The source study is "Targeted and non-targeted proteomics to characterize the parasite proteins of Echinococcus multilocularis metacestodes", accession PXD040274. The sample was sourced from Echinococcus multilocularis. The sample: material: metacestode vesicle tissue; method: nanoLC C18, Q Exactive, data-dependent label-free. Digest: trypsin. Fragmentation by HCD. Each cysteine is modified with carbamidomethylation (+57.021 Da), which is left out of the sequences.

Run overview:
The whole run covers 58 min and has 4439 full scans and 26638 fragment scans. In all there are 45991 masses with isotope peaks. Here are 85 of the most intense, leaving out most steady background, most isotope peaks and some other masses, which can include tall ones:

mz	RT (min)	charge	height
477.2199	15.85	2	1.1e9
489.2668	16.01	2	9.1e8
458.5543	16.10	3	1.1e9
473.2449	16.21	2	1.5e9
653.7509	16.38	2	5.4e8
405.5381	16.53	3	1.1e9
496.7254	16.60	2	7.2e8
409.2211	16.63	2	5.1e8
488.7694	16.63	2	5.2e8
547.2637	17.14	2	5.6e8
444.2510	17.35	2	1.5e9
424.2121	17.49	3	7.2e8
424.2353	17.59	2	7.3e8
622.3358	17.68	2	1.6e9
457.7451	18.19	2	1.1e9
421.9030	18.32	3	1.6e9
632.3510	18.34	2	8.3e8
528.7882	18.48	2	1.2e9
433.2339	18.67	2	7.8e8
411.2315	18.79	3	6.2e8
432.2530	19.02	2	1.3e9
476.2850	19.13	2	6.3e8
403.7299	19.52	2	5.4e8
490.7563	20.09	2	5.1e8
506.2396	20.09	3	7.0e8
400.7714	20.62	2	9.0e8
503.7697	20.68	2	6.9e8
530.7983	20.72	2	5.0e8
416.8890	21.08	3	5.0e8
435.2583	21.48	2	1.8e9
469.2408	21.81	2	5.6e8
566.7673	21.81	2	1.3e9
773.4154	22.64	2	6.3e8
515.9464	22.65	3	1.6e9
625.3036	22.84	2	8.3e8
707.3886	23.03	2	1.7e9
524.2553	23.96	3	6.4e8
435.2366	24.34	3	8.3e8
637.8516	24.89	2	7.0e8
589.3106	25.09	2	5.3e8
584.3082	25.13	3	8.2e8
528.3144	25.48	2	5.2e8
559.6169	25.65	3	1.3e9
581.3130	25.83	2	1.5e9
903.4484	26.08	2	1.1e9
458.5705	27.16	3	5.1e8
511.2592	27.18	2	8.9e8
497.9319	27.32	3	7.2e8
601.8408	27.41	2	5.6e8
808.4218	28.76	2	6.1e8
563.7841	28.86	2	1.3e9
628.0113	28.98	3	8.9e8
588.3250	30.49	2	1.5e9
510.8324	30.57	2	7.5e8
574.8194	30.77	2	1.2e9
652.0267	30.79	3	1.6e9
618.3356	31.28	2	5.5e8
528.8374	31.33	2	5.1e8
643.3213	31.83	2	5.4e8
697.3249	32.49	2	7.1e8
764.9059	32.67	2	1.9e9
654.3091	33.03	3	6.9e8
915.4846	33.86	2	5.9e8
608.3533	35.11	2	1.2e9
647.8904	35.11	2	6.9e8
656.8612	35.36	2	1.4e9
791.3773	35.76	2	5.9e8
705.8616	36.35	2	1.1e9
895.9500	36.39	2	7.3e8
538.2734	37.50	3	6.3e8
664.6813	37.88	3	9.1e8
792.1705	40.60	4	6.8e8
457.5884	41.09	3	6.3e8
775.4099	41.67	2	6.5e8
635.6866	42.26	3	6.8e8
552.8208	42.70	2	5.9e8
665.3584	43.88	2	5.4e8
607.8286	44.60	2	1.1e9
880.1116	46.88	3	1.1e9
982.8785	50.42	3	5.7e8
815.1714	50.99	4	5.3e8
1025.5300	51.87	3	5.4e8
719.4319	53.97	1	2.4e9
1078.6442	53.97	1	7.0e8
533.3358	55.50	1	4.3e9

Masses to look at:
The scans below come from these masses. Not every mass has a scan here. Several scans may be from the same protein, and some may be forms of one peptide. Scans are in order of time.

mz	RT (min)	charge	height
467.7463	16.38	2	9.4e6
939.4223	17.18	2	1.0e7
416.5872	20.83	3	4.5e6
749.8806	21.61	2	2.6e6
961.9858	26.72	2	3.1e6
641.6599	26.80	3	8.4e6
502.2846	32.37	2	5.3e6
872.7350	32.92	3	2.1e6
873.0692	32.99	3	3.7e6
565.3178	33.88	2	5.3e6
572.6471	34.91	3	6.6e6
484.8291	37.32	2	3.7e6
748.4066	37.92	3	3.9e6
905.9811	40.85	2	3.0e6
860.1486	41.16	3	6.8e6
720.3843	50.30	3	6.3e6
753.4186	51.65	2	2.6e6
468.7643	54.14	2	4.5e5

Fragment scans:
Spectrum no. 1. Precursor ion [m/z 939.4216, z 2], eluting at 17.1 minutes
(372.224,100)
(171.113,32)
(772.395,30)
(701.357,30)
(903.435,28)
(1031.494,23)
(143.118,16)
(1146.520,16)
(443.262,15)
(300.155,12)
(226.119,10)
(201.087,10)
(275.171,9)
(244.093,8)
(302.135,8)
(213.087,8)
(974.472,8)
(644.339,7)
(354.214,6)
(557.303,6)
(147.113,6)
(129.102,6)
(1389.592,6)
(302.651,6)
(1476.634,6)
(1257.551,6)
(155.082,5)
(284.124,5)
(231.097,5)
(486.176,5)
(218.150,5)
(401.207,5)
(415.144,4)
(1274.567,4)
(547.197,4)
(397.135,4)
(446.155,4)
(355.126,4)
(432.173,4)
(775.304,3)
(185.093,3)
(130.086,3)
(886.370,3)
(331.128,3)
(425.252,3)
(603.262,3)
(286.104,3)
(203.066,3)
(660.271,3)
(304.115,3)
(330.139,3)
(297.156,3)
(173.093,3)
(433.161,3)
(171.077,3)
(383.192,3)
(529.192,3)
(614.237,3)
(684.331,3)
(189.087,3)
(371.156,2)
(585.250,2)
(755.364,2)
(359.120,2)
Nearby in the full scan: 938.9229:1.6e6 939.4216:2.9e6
Top hit: VAETSDQDGAMAGSNAPGAK picked at isotope +1
Match probability: 99%
Marked peaks:
y4 372.224
b2 171.113
y9 772.395
y8 701.357
y10 903.435
y12 1031.494
a2 143.118
y13 1146.520
y5 443.262
b3 300.155
int APG 226.119
int AE 201.087
y3 275.171
int DQ 244.093
int AET 302.135
int ET-H2O 213.087
y11 974.472
y7 644.339
y4-H2O 354.214
y6 557.303
y1 147.113
y1-H2O 129.102
y16 1476.634
y14-NH3 1257.551
int PG 155.082
int AET-H2O 284.124
int ET 231.097
y2 218.150
b4 401.207
int SDQD 446.155
int TSDQ 432.173
y1-NH3 130.086
b6 603.262
int TSD-H2O 286.104
int SD 203.066
int TSD 304.115
int AGSN 330.139
int APGA 297.156
int AE-CO 173.093
int TS-H2O 171.077
b4-H2O 383.192
y8-NH3 684.331
int TS 189.087
b6-H2O 585.250
y9-NH3 755.364
int DQD 359.120

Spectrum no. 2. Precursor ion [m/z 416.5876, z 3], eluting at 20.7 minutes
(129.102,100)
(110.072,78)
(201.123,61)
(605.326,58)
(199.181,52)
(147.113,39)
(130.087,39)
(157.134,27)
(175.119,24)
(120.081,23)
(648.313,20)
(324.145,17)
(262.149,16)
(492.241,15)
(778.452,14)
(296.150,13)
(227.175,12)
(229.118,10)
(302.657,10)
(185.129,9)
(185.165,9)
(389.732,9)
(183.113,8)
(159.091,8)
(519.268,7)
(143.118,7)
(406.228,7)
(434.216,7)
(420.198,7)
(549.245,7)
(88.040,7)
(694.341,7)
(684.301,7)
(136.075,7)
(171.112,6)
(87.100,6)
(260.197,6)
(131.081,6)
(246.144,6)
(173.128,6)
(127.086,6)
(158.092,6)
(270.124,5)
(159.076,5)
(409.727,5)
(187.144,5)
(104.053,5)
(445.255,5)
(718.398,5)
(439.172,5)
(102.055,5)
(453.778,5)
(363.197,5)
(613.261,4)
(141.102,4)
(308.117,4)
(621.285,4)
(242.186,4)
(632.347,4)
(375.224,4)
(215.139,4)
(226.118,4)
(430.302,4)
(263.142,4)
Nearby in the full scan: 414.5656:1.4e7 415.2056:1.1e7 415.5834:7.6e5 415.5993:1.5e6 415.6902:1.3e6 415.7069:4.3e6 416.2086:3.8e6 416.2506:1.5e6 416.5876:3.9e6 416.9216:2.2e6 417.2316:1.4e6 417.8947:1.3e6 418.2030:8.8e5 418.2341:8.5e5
Top hit: DLLKPNHAVLK
Match probability: 99%
Marked peaks:
y1-H2O 129.102
imm. H 110.072
a2 201.123
y1 147.113
y1-NH3 130.087
y7 778.452
b2 229.118
y7²⁺ 389.732
int PNHAV 519.268
int PNHA 420.198
a1 88.040
y2 260.197
b7²⁺ 409.727
y8²⁺ 453.778
y2-H2O 242.186
int PNHAVL 632.347
y4 430.302

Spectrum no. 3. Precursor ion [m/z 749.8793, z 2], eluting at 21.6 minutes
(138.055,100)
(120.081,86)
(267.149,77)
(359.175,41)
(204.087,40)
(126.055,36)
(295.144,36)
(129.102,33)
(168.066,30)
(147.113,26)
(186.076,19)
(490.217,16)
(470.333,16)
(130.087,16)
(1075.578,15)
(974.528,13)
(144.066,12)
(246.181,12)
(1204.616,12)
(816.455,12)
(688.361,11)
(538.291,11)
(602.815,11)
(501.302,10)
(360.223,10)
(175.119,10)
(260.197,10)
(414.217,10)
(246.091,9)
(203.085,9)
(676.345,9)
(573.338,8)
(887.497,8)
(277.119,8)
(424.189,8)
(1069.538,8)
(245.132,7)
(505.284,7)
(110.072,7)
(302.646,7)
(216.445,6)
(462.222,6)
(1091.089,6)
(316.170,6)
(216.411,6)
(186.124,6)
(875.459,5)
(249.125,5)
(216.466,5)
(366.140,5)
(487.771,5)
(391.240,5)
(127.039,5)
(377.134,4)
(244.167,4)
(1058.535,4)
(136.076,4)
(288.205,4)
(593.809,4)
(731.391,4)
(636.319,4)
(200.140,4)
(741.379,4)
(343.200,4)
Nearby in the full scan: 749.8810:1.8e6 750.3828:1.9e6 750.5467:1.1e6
Top hit: FFETSAKDNVNVK
Match probability: 99%
Marked peaks:
imm. F 120.081
a2 267.149
b2 295.144
y1-H2O 129.102
y1 147.113
y1-NH3 130.087
y10 1075.578
y9 974.528
y2 246.181
y11 1204.616
y7 816.455
y6 688.361
y10²⁺ 538.291
y11²⁺ 602.815
y3 360.223
y12²⁺ 676.345
y5 573.338
y8 887.497
int FE 277.119
b3 424.189
int FE-CO 249.125
y9²⁺ 487.771
y10-NH3 1058.535
y11-H2O²⁺ 593.809
int AK 200.140
prec-NH3²⁺ 741.379
y3-NH3 343.200

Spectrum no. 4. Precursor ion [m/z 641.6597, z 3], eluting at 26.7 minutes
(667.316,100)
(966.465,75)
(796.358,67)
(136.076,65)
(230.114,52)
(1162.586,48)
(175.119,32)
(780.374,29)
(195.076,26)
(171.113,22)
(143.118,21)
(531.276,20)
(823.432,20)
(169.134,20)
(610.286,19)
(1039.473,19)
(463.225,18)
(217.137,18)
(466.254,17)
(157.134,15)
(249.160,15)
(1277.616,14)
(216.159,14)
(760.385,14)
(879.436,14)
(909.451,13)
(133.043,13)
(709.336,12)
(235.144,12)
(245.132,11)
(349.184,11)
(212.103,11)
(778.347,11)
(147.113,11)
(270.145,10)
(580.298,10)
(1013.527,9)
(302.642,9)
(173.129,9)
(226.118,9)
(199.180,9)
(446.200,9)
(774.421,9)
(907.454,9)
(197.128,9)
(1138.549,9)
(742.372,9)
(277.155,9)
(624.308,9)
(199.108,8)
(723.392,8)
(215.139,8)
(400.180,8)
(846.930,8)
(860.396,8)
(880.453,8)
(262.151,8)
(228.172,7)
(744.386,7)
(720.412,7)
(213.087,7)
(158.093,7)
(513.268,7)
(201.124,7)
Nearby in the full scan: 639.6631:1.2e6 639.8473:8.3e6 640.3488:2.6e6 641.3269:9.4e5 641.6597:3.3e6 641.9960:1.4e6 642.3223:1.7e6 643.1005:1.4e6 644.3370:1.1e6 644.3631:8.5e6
Top hit: TQSTVKDPVGLEGFNSSR picked at isotope +1
Match probability: 99%
Marked peaks:
y6 667.316
y9 966.465
y7 796.358
b2 230.114
y11 1162.586
y1 175.119
int GL 171.113
int GL-CO 143.118
int PV-CO 169.134
y4 463.225
y12 1277.616
b7 760.385
y8 909.451
y3 349.184
b2-H2O 212.103
y7-H2O 778.347
b10 1013.527
int TV-CO 173.129
y4-NH3 446.200
int PV 197.128
b7-H2O 742.372
b4-H2O 400.180
y16²⁺ 846.930
y2 262.151
int VK 228.172
y14-NH3²⁺ 744.386
b2-NH3 213.087
y1-NH3 158.093
int TV 201.124

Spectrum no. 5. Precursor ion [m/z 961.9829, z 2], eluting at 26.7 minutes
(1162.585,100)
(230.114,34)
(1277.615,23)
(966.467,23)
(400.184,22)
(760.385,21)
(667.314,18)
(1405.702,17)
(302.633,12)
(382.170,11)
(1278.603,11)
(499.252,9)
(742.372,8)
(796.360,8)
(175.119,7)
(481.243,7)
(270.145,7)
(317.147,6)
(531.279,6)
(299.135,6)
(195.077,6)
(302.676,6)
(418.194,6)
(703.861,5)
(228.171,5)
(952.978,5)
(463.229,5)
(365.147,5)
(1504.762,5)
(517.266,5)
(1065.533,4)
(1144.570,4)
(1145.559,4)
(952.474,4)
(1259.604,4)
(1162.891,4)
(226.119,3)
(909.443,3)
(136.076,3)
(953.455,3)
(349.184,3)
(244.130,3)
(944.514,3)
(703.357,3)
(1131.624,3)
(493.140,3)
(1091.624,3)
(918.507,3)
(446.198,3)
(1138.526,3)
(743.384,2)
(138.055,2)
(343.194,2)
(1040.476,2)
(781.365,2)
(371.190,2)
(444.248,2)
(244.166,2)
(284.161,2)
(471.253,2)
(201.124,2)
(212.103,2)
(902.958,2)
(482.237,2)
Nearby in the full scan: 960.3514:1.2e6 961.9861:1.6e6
Top hit: TQSTVKDPVGLEGFNSSR picked at isotope +1
Match probability: 99%
Marked peaks:
y11 1162.585
b2 230.114
y12 1277.615
y9 966.467
b4-H2O 400.184
b7 760.385
y6 667.314
y13 1405.702
b5-H2O 499.252
b7-H2O 742.372
y7 796.360
y1 175.119
b3 317.147
b3-H2O 299.135
b4 418.194
y13²⁺ iso1 703.861
int VK 228.171
prec-NH3²⁺ 952.978
y4 463.229
y14 1504.762
b5 517.266
y10 1065.533
y11-H2O 1144.570
y11-NH3 1145.559
prec-H2O²⁺ 952.474
y12-H2O 1259.604
y8 909.443
y3 349.184
int KD 244.130
y13²⁺ 703.357
y4-NH3 446.198
int TVKD 444.248
int TV 201.124
b2-H2O 212.103

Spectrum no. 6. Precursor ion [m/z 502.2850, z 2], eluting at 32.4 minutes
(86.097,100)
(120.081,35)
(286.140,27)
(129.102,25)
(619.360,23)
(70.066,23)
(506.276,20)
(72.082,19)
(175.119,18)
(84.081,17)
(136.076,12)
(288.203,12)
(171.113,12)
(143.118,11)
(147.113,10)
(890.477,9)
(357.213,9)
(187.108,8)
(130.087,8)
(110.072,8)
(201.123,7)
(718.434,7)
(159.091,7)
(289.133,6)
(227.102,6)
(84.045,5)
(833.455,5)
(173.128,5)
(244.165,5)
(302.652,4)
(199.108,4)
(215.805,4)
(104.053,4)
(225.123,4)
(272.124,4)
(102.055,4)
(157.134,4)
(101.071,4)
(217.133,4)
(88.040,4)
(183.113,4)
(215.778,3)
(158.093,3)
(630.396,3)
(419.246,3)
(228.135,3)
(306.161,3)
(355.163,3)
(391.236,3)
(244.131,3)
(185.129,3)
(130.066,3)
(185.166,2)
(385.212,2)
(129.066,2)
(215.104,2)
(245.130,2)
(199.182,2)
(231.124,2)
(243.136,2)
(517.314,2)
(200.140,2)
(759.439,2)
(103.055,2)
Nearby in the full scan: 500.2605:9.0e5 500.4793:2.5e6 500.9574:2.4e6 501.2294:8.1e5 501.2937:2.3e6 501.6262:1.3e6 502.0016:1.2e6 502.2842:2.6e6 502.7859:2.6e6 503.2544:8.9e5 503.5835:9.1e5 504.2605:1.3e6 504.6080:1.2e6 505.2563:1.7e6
Top hit: LGDVISIMR
Match probability: 99%
Marked peaks:
imm. L/I 86.097
b3 286.140
y5 619.360
y4 506.276
imm. V 72.082
y1 175.119
b2 171.113
a2 143.118
y8 890.477
a4 357.213
int DV-CO 187.108
int IS 201.123
y6 718.434
y2-NH3 289.133
y7 833.455
int IS-CO 173.128
imm. M 104.053
int GDV 272.124
imm. D 88.040
int IS-H2O 183.113
y1-NH3 158.093
y3 419.246
y2 306.161
b4 385.212
int DV 215.104
y4-NH3²⁺ 245.130

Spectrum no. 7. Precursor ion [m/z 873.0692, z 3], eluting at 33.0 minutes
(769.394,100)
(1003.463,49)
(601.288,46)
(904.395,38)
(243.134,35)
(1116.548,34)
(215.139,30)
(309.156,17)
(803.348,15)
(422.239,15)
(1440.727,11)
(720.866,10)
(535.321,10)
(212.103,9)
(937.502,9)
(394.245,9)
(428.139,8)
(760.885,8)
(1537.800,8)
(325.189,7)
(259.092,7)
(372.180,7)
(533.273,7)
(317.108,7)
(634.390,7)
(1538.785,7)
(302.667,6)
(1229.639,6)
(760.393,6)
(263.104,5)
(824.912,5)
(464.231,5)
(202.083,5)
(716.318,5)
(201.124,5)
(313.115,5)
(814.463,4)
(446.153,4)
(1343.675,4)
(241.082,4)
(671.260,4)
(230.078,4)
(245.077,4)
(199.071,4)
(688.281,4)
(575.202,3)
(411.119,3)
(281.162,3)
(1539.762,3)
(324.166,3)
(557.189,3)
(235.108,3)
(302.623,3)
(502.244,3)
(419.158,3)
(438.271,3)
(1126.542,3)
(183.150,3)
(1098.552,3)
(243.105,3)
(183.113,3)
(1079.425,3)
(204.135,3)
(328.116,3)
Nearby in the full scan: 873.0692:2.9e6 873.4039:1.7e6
Top hit: IEESNDFDEPPNIIVTSDHGMTR picked at isotope +1
Match probability: 99%
Marked peaks:
y14²⁺ 769.394
y9 1003.463
y5 601.288
y8 904.395
b2 243.134
y10 1116.548
a2 215.139
int PPN 309.156
y7 803.348
int PPNI 422.239
y13 1440.727
y13²⁺ 720.866
int PPNII 535.321
int PN 212.103
y14-NH3²⁺ 760.885
y14 1537.800
int PNI 325.189
int EE 259.092
b3 372.180
int SND 317.108
int PPNIIV 634.390
y11 1229.639
y14-H2O²⁺ 760.393
int DF 263.104
y15-H2O²⁺ 824.912
y4 464.231
int SN 202.083
y6 716.318
int VT 201.124
int ESND 446.153
y12 1343.675
int EE-H2O 241.082
b6-NH3 671.260
int ND 230.078
int DE 245.077
b6 688.281
int DF-CO 235.108
y9²⁺ 502.244
int PNII 438.271
y10-H2O 1098.552
int VT-H2O 183.113
b9 1079.425

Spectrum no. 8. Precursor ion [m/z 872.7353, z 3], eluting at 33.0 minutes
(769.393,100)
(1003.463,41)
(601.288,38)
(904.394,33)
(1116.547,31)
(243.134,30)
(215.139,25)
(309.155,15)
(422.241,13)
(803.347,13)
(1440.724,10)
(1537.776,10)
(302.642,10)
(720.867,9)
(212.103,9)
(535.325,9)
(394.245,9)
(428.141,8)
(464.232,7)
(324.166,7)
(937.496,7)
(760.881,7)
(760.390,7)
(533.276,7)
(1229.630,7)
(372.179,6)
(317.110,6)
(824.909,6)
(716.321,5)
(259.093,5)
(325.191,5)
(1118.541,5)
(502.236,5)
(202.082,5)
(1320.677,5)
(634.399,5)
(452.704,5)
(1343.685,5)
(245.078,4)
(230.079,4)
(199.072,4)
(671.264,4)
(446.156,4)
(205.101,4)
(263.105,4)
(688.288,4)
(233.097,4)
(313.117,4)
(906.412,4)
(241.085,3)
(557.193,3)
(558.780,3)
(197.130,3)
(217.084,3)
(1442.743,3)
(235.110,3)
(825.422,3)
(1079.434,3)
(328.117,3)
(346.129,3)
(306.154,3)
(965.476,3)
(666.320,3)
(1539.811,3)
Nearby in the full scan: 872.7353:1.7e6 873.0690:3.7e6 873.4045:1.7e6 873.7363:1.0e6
Top hit: IEESNDFDEPPNIIVTSDHGMTR
Match probability: 99%
Marked peaks:
y14²⁺ 769.393
y9 1003.463
y5 601.288
y8 904.394
y10 1116.547
b2 243.134
a2 215.139
int PPN 309.155
int PPNI 422.241
y7 803.347
y13 1440.724
y14 1537.776
y13²⁺ 720.867
int PN 212.103
int PPNII 535.325
y4 464.232
y14-NH3²⁺ 760.881
y14-H2O²⁺ 760.390
y11 1229.630
b3 372.179
int SND 317.110
y15-H2O²⁺ 824.909
y6 716.321
int EE 259.093
y9²⁺ 502.236
int SN 202.082
y8²⁺ 452.704
y12 1343.685
int DE 245.078
int ND 230.079
int ES-H2O 199.072
int ESND 446.156
int MT-CO 205.101
int DF 263.105
b6 688.288
int MT 233.097
y10²⁺ 558.780
int ES 217.084
int DF-CO 235.110

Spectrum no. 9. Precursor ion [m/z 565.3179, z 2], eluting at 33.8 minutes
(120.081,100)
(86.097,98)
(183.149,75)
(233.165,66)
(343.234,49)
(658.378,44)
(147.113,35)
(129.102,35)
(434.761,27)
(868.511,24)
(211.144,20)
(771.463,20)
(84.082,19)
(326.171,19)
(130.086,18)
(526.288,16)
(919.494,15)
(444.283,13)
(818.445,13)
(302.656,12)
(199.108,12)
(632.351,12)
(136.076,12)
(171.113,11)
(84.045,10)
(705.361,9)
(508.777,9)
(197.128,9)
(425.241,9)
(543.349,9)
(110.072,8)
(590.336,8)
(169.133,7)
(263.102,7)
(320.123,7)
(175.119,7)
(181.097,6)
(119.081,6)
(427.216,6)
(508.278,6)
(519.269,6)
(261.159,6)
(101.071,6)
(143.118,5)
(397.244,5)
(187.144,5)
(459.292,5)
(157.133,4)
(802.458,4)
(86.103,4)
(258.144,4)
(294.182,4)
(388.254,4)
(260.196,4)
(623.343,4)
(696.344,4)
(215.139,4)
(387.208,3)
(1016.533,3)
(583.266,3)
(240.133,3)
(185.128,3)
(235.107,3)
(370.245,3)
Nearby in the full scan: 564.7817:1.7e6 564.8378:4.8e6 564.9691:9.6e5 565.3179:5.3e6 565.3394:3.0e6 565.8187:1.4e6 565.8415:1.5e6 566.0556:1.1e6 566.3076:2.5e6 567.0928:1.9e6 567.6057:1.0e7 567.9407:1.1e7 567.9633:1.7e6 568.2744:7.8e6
Top hit: LPTLDMAQLK
Match probability: 99%
Marked peaks:
imm. L/I 86.097
a2 183.149
y1 147.113
y1-H2O 129.102
b2 211.144
imm. K-NH3 84.082
y1-NH3 130.086
y8 919.494
y7 818.445
imm. Q-NH3 84.045
y6 705.361
y9²⁺ 508.777
y5 590.336
int PTLD 427.216
imm. Q 101.071
y4 459.292
b3-H2O 294.182
y3 388.254
y2 260.196
y3-H2O 370.245
Looks chimeric with: FIPIDVTPVK/2 at m/z 564.84, with b2 261.159, y3 343.234, y4 444.283, y5 543.349, y6 658.378, y7 771.463, y8 868.511

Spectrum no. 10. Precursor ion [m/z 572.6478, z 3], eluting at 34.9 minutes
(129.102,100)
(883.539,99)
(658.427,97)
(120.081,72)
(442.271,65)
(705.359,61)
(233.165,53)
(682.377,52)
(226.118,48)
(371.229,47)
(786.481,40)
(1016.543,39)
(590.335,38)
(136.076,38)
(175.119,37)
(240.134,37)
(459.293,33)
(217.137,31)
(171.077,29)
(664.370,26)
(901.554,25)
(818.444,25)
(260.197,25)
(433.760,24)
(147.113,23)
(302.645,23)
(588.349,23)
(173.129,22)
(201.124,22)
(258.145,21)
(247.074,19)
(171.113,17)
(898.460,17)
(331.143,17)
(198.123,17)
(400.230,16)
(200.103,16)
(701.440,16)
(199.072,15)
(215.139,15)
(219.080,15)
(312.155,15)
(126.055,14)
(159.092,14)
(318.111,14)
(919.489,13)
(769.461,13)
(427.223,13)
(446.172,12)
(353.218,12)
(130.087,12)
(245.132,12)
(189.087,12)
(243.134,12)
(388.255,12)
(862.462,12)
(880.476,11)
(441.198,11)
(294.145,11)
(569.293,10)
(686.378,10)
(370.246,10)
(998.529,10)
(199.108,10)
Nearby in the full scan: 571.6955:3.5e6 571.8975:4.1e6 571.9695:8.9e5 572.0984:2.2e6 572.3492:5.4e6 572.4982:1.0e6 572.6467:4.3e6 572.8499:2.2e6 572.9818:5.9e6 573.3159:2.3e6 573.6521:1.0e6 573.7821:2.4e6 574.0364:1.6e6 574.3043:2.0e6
Relative to scan 9, this peptide measures about 586.30 Da heavier. The peaks in common include that scan's y1, y2, y3, y4, y5, y6, y7 and y8.
Top hit: ESIEKLPTLDMAQLK
Match probability: 99%
Marked peaks:
y1-H2O 129.102
y4-NH3 442.271
y6 705.359
b6-H2O 682.377
y3-NH3 371.229
y9 1016.543
y5 590.335
y4 459.293
y7 818.444
y2 260.197
y1 147.113
int MAQ 331.143
b2-H2O 199.072
b3-H2O 312.155
int DMA 318.111
y8 919.489
int DMAQ 446.172
y1-NH3 130.087
a2 189.087
y3 388.255
b8-H2O 880.476
b4-H2O 441.198
b5-H2O 569.293
y3-H2O 370.246
y9-H2O 998.529

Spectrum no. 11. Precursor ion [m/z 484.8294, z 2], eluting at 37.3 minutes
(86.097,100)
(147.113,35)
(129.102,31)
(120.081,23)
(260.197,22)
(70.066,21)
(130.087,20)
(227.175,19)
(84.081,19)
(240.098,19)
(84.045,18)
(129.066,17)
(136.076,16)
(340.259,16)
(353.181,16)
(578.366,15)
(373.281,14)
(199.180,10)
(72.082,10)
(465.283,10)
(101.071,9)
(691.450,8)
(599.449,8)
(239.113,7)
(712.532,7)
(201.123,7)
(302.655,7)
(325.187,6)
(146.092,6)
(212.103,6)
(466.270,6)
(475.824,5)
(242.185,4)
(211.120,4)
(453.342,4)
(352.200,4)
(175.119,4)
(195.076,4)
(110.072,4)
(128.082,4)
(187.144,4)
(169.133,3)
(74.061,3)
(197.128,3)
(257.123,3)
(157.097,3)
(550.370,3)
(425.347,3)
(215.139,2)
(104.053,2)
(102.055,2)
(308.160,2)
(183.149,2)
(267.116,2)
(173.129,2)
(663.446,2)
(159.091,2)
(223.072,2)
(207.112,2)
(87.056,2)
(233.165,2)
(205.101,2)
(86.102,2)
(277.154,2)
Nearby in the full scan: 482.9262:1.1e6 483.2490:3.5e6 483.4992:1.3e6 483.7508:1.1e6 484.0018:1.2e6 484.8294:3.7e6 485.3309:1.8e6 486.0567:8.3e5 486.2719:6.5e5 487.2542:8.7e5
Top hit: QQLLLLLK
Match probability: 99%
Marked peaks:
imm. L/I 86.097
y1 147.113
y1-H2O 129.102
y2 260.197
y1-NH3 130.087
int LL 227.175
imm. K-NH3 84.081
b2-NH3 240.098
imm. Q-NH3 84.045
int LLL 340.259
b3-NH3 353.181
b5-H2O 578.366
y3 373.281
int LL-CO 199.180
b4-H2O 465.283
a1 101.071
b6-H2O 691.450
y5 599.449
b2-H2O 239.113
y6 712.532
b4-NH3 466.270
prec-H2O²⁺ 475.824
y2-H2O 242.185
int LLLL 453.342
b3-H2O 352.200
b2 257.123

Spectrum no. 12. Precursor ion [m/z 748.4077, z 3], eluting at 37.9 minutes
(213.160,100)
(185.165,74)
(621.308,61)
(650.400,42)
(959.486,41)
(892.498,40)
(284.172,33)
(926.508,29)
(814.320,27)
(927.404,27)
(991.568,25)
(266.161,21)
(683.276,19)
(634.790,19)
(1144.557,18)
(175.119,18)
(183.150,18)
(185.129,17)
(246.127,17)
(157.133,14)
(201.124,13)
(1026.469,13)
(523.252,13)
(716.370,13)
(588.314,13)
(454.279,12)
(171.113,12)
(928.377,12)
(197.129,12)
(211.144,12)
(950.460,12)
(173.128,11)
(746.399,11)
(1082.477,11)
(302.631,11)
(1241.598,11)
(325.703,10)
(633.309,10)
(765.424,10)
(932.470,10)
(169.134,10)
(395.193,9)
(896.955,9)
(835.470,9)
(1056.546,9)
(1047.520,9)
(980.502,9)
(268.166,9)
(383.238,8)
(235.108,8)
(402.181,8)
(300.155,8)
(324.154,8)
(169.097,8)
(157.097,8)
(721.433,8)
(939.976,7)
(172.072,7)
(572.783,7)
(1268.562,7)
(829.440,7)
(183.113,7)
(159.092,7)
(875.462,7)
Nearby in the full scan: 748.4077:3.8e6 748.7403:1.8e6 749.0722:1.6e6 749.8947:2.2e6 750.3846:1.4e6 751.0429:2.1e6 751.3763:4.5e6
Top hit: VLLPPEAQCMIVGNAPVAVHK
Match probability: 99%
Marked peaks:
b2 213.160
a2 185.165
y6 650.400
y18²⁺ 959.486
y9 892.498
y2 284.172
y10 991.568
y2-H2O 266.161
int PPEAQ 523.252
y4 454.279
y6²⁺ 325.703
int PPEA 395.193
y8 835.470
int APV 268.166
y3 383.238
int PPE 324.154
y7 721.433
y9-NH3 875.462

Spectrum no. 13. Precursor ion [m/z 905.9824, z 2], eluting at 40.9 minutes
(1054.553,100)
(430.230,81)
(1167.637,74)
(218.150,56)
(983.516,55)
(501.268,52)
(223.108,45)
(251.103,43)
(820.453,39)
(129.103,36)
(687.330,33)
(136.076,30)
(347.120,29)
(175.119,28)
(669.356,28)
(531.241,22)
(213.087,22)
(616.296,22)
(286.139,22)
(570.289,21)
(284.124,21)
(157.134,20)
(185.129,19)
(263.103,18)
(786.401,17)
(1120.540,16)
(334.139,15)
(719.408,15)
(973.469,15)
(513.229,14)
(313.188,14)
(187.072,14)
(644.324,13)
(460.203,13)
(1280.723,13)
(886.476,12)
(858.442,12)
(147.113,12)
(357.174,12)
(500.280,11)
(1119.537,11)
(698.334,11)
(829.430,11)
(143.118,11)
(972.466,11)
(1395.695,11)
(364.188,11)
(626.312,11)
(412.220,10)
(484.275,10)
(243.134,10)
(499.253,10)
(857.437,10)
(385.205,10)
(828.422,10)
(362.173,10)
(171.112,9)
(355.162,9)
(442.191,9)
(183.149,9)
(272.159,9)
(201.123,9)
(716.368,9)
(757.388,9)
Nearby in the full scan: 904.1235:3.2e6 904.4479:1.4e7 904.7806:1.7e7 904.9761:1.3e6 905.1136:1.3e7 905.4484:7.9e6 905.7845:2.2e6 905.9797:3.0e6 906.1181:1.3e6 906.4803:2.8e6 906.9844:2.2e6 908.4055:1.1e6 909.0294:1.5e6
Top hit: ALSSGDIIAYTTATALSR
Match probability: 99%
Marked peaks:
y10 1054.553
y11 1167.637
y9 983.516
y8 820.453
imm. Y 136.076
int SSGD 347.120
y1 175.119
b6 531.241
int GDI 286.139
a2 157.134
b2 185.129
y7 719.408
b6-H2O 513.229
b7 644.324
y12 1280.723
b7-H2O 626.312
b3 272.159
Looks chimeric with: SYIEGFQPSKADAVVFDAVADAPDAK/3 at m/z 904.45, with y1 147.113, y2 218.150, b2 251.103, b3 364.188, y4 430.230, y5 501.268, y6 616.296, y7 687.330, y8 786.401, y9 857.437, y10 972.466, y11 1119.537

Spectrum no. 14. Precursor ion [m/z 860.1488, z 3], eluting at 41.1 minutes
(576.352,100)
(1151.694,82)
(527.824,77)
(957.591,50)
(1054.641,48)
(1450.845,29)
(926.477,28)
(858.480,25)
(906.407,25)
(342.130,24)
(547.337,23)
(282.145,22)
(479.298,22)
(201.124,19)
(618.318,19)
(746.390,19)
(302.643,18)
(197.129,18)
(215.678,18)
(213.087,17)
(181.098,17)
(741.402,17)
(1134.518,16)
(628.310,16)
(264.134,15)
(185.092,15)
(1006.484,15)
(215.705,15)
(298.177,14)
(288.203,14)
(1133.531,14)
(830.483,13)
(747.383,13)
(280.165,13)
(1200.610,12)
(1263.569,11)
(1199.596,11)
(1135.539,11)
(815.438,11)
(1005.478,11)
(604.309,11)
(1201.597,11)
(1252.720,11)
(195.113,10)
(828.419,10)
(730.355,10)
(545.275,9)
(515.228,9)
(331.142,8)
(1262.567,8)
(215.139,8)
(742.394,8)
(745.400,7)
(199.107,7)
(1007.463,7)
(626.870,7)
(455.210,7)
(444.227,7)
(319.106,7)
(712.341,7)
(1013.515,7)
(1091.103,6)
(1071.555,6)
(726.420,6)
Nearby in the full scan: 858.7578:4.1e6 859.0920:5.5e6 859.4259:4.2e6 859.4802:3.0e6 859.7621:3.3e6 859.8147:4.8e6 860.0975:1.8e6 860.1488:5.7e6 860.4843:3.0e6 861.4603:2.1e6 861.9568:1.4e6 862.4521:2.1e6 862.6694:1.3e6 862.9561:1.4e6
Top hit: ISPVTGCLLGQPTTPPPSLLPFKR picked at isotope +2
Match probability: 85%
Other possibilities: other 15%
Marked peaks:
y10²⁺ 576.352
y10 1151.694
y9²⁺ 527.824
y8 957.591
y9 1054.641
y13 1450.845
y4 547.337
int PPS 282.145
y8²⁺ 479.298
b2 201.124
int PV 197.129
int PT-H2O 181.098
int PVTGCL 628.310
int PPS-H2O 264.134
int SP 185.092
b3 298.177
b3-H2O 280.165
int PP 195.113
int PVTGC 515.228
int GCL 331.142
int PT 199.107
y11²⁺ 626.870
int GCLL 444.227
int TGC 319.106

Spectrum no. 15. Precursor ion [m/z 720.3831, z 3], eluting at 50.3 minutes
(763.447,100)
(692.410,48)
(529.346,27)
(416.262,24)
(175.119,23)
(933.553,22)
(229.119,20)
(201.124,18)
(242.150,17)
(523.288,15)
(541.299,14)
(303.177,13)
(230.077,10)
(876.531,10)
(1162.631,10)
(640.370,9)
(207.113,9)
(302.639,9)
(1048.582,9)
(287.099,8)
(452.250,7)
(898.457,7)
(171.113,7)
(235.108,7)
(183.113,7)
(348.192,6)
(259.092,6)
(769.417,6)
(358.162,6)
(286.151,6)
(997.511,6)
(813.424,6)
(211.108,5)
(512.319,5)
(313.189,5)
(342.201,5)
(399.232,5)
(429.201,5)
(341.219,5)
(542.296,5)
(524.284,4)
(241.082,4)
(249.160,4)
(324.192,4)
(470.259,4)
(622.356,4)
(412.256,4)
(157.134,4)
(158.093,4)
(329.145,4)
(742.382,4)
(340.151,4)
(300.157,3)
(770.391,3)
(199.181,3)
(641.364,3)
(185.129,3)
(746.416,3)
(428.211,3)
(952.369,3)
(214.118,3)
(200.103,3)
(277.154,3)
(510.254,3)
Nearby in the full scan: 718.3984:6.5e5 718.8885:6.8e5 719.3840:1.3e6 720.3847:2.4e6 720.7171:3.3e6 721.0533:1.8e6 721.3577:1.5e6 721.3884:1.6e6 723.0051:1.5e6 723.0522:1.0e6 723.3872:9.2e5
Top hit: EVLQAVEEVNDGIAYLLQR
Match probability: 99%
Marked peaks:
y6 763.447
y5 692.410
y4 529.346
y3 416.262
y1 175.119
y8 933.553
b2 229.119
a2 201.124
int LQ 242.150
b5-H2O 523.288
b5 541.299
y2 303.177
int ND 230.077
y7 876.531
y10 1162.631
b6 640.370
int AY-CO 207.113
y9 1048.582
int NDG 287.099
b4-H2O 452.250
b8 898.457
int AV 171.113
int AY 235.108
int IAY 348.192
int EE 259.092
b7 769.417
int VEE 358.162
y2-NH3 286.151
b2-H2O 211.108
y4-NH3 512.319
int LQA 313.189
b3 342.201
y3-NH3 399.232
int AVEE 429.201
int VLQ 341.219
int EE-H2O 241.082
int YL-CO 249.160
b3-H2O 324.192
b4 470.259
b6-H2O 622.356
int VLQA 412.256
int IA-CO 157.134
y1-NH3 158.093
int VND 329.145
int VEE-H2O 340.151
int AVE 300.157
int IA 185.129
y6-NH3 746.416
int QAVE 428.211
int VN 214.118
int QA 200.103
int YL 277.154

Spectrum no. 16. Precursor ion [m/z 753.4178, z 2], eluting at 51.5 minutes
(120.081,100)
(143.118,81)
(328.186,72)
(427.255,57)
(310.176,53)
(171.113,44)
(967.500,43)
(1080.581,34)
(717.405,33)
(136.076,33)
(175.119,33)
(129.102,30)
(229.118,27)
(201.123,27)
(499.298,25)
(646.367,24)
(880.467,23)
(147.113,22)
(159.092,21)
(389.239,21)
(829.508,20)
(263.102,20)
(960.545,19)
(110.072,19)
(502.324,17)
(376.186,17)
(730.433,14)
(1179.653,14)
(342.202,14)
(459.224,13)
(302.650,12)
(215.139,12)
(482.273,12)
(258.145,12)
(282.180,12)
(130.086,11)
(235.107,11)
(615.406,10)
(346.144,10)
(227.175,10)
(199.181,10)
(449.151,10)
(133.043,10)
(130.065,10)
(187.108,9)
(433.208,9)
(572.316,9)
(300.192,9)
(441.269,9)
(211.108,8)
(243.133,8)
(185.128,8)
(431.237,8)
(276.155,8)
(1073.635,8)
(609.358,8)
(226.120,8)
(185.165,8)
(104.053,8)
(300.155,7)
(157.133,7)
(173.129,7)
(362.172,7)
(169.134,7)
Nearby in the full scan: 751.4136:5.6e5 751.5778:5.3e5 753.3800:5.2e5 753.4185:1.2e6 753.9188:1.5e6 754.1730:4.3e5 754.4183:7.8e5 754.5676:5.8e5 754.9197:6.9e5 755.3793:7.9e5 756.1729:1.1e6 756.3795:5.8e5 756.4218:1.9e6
Top hit: AVFDLMVDIILEK
Match probability: 99%
Marked peaks:
imm. F 120.081
a2 143.118
int VDI 328.186
b2 171.113
y1-H2O 129.102
y1 147.113
y3 389.239
y7 829.508
y8 960.545
y4 502.324
int FDL 376.186
y6 730.433
int DII 342.202
int DLMV 459.224
y2-H2O 258.145
y1-NH3 130.086
y5 615.406
int MVD 346.144
b4 433.208
int VDII 441.269
y2 276.155
y9 1073.635
imm. M 104.053
int VFD 362.172

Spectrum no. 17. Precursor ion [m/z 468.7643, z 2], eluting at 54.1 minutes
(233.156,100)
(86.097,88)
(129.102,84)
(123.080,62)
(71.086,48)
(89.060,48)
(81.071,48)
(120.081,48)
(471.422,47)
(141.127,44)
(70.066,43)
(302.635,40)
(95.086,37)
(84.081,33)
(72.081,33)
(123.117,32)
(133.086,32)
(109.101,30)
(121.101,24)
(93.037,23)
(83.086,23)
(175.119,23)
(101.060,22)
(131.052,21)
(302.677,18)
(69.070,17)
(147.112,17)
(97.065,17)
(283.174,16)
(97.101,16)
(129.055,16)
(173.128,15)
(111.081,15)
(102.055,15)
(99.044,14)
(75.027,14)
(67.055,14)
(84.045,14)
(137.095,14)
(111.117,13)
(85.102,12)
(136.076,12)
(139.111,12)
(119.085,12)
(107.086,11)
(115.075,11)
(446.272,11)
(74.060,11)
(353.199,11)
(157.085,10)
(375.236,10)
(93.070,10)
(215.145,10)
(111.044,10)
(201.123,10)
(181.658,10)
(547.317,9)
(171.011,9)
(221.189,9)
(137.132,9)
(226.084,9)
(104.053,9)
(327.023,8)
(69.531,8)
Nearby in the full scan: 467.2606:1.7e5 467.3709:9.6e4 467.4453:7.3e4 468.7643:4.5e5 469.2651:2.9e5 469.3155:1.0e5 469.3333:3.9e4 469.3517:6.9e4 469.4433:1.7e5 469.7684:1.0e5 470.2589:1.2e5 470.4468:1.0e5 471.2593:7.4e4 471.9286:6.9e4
Top hit: unknown

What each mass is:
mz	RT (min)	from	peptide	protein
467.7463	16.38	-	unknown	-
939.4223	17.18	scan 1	VAETSDQDGAMAGSNAPGAK picked at isotope +1	small monomeric GTPase (A0A068YA61)
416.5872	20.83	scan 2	DLLKPNHAVLK	O-acyltransferase (A0A068Y9Z4)
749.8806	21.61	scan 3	FFETSAKDNVNVK	small monomeric GTPase (A0A068YA61)
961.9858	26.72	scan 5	TQSTVKDPVGLEGFNSSR picked at isotope +1	O-acyltransferase (A0A068Y9Z4)
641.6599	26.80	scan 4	TQSTVKDPVGLEGFNSSR picked at isotope +1	O-acyltransferase (A0A068Y9Z4)
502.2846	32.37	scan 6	LGDVISIMR	Indoleamine 23 dioxygenase 2 (A0A068Y8F7)
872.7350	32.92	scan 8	IEESNDFDEPPNIIVTSDHGMTR	Ectonucleotide pyrophosphatase:phosphodiesterase (A0A068YFN2)
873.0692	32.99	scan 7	IEESNDFDEPPNIIVTSDHGMTR picked at isotope +1	Ectonucleotide pyrophosphatase:phosphodiesterase (A0A068YFN2)
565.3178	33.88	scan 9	LPTLDMAQLK	Indoleamine 23 dioxygenase 2 (A0A068Y8F7)
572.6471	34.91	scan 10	ESIEKLPTLDMAQLK	Indoleamine 23 dioxygenase 2 (A0A068Y8F7)
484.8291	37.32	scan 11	QQLLLLLK	Indoleamine 23 dioxygenase 2 (A0A068Y8F7)
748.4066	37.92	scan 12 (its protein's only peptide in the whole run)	VLLPPEAQCMIVGNAPVAVHK	39S ribosomal protein L46 mitochondrial (A0A068YC72) (rests on one peptide)
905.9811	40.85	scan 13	ALSSGDIIAYTTATALSR	O-acyltransferase (A0A068Y9Z4)
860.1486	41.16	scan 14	ISPVTGCLLGQPTTPPPSLLPFKR picked at isotope +2	Indoleamine 23 dioxygenase 2 (A0A068Y8F7)
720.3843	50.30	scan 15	EVLQAVEEVNDGIAYLLQR	Ectonucleotide pyrophosphatase:phosphodiesterase (A0A068YFN2)
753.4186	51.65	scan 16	AVFDLMVDIILEK	small monomeric GTPase (A0A068YA61)
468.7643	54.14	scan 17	unknown	-

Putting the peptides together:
- Scans 1, 3 and 16: 3 peptides of small monomeric GTPase (EmuJ_000937500, A0A068YA61). These scans cover residues 154-199 of its 214 residues.
- Scans 2, 4, 5 and 13: 3 peptides of O-acyltransferase (A0A068Y9Z4). These scans cover residues 8-25, 200-210 and 224-241 of its 518 residues.
- Scans 6, 9, 10, 11 and 14: 5 peptides of Indoleamine 23 dioxygenase 2 (A0A068Y8F7). These scans cover residues 9-32, 48-62 and 193-209 of its 399 residues.
- Scans 7, 8 and 15: 2 peptides of Ectonucleotide pyrophosphatase:phosphodiesterase (EmuJ_001135700, A0A068YFN2). These scans cover residues 223-264 of its 476 residues.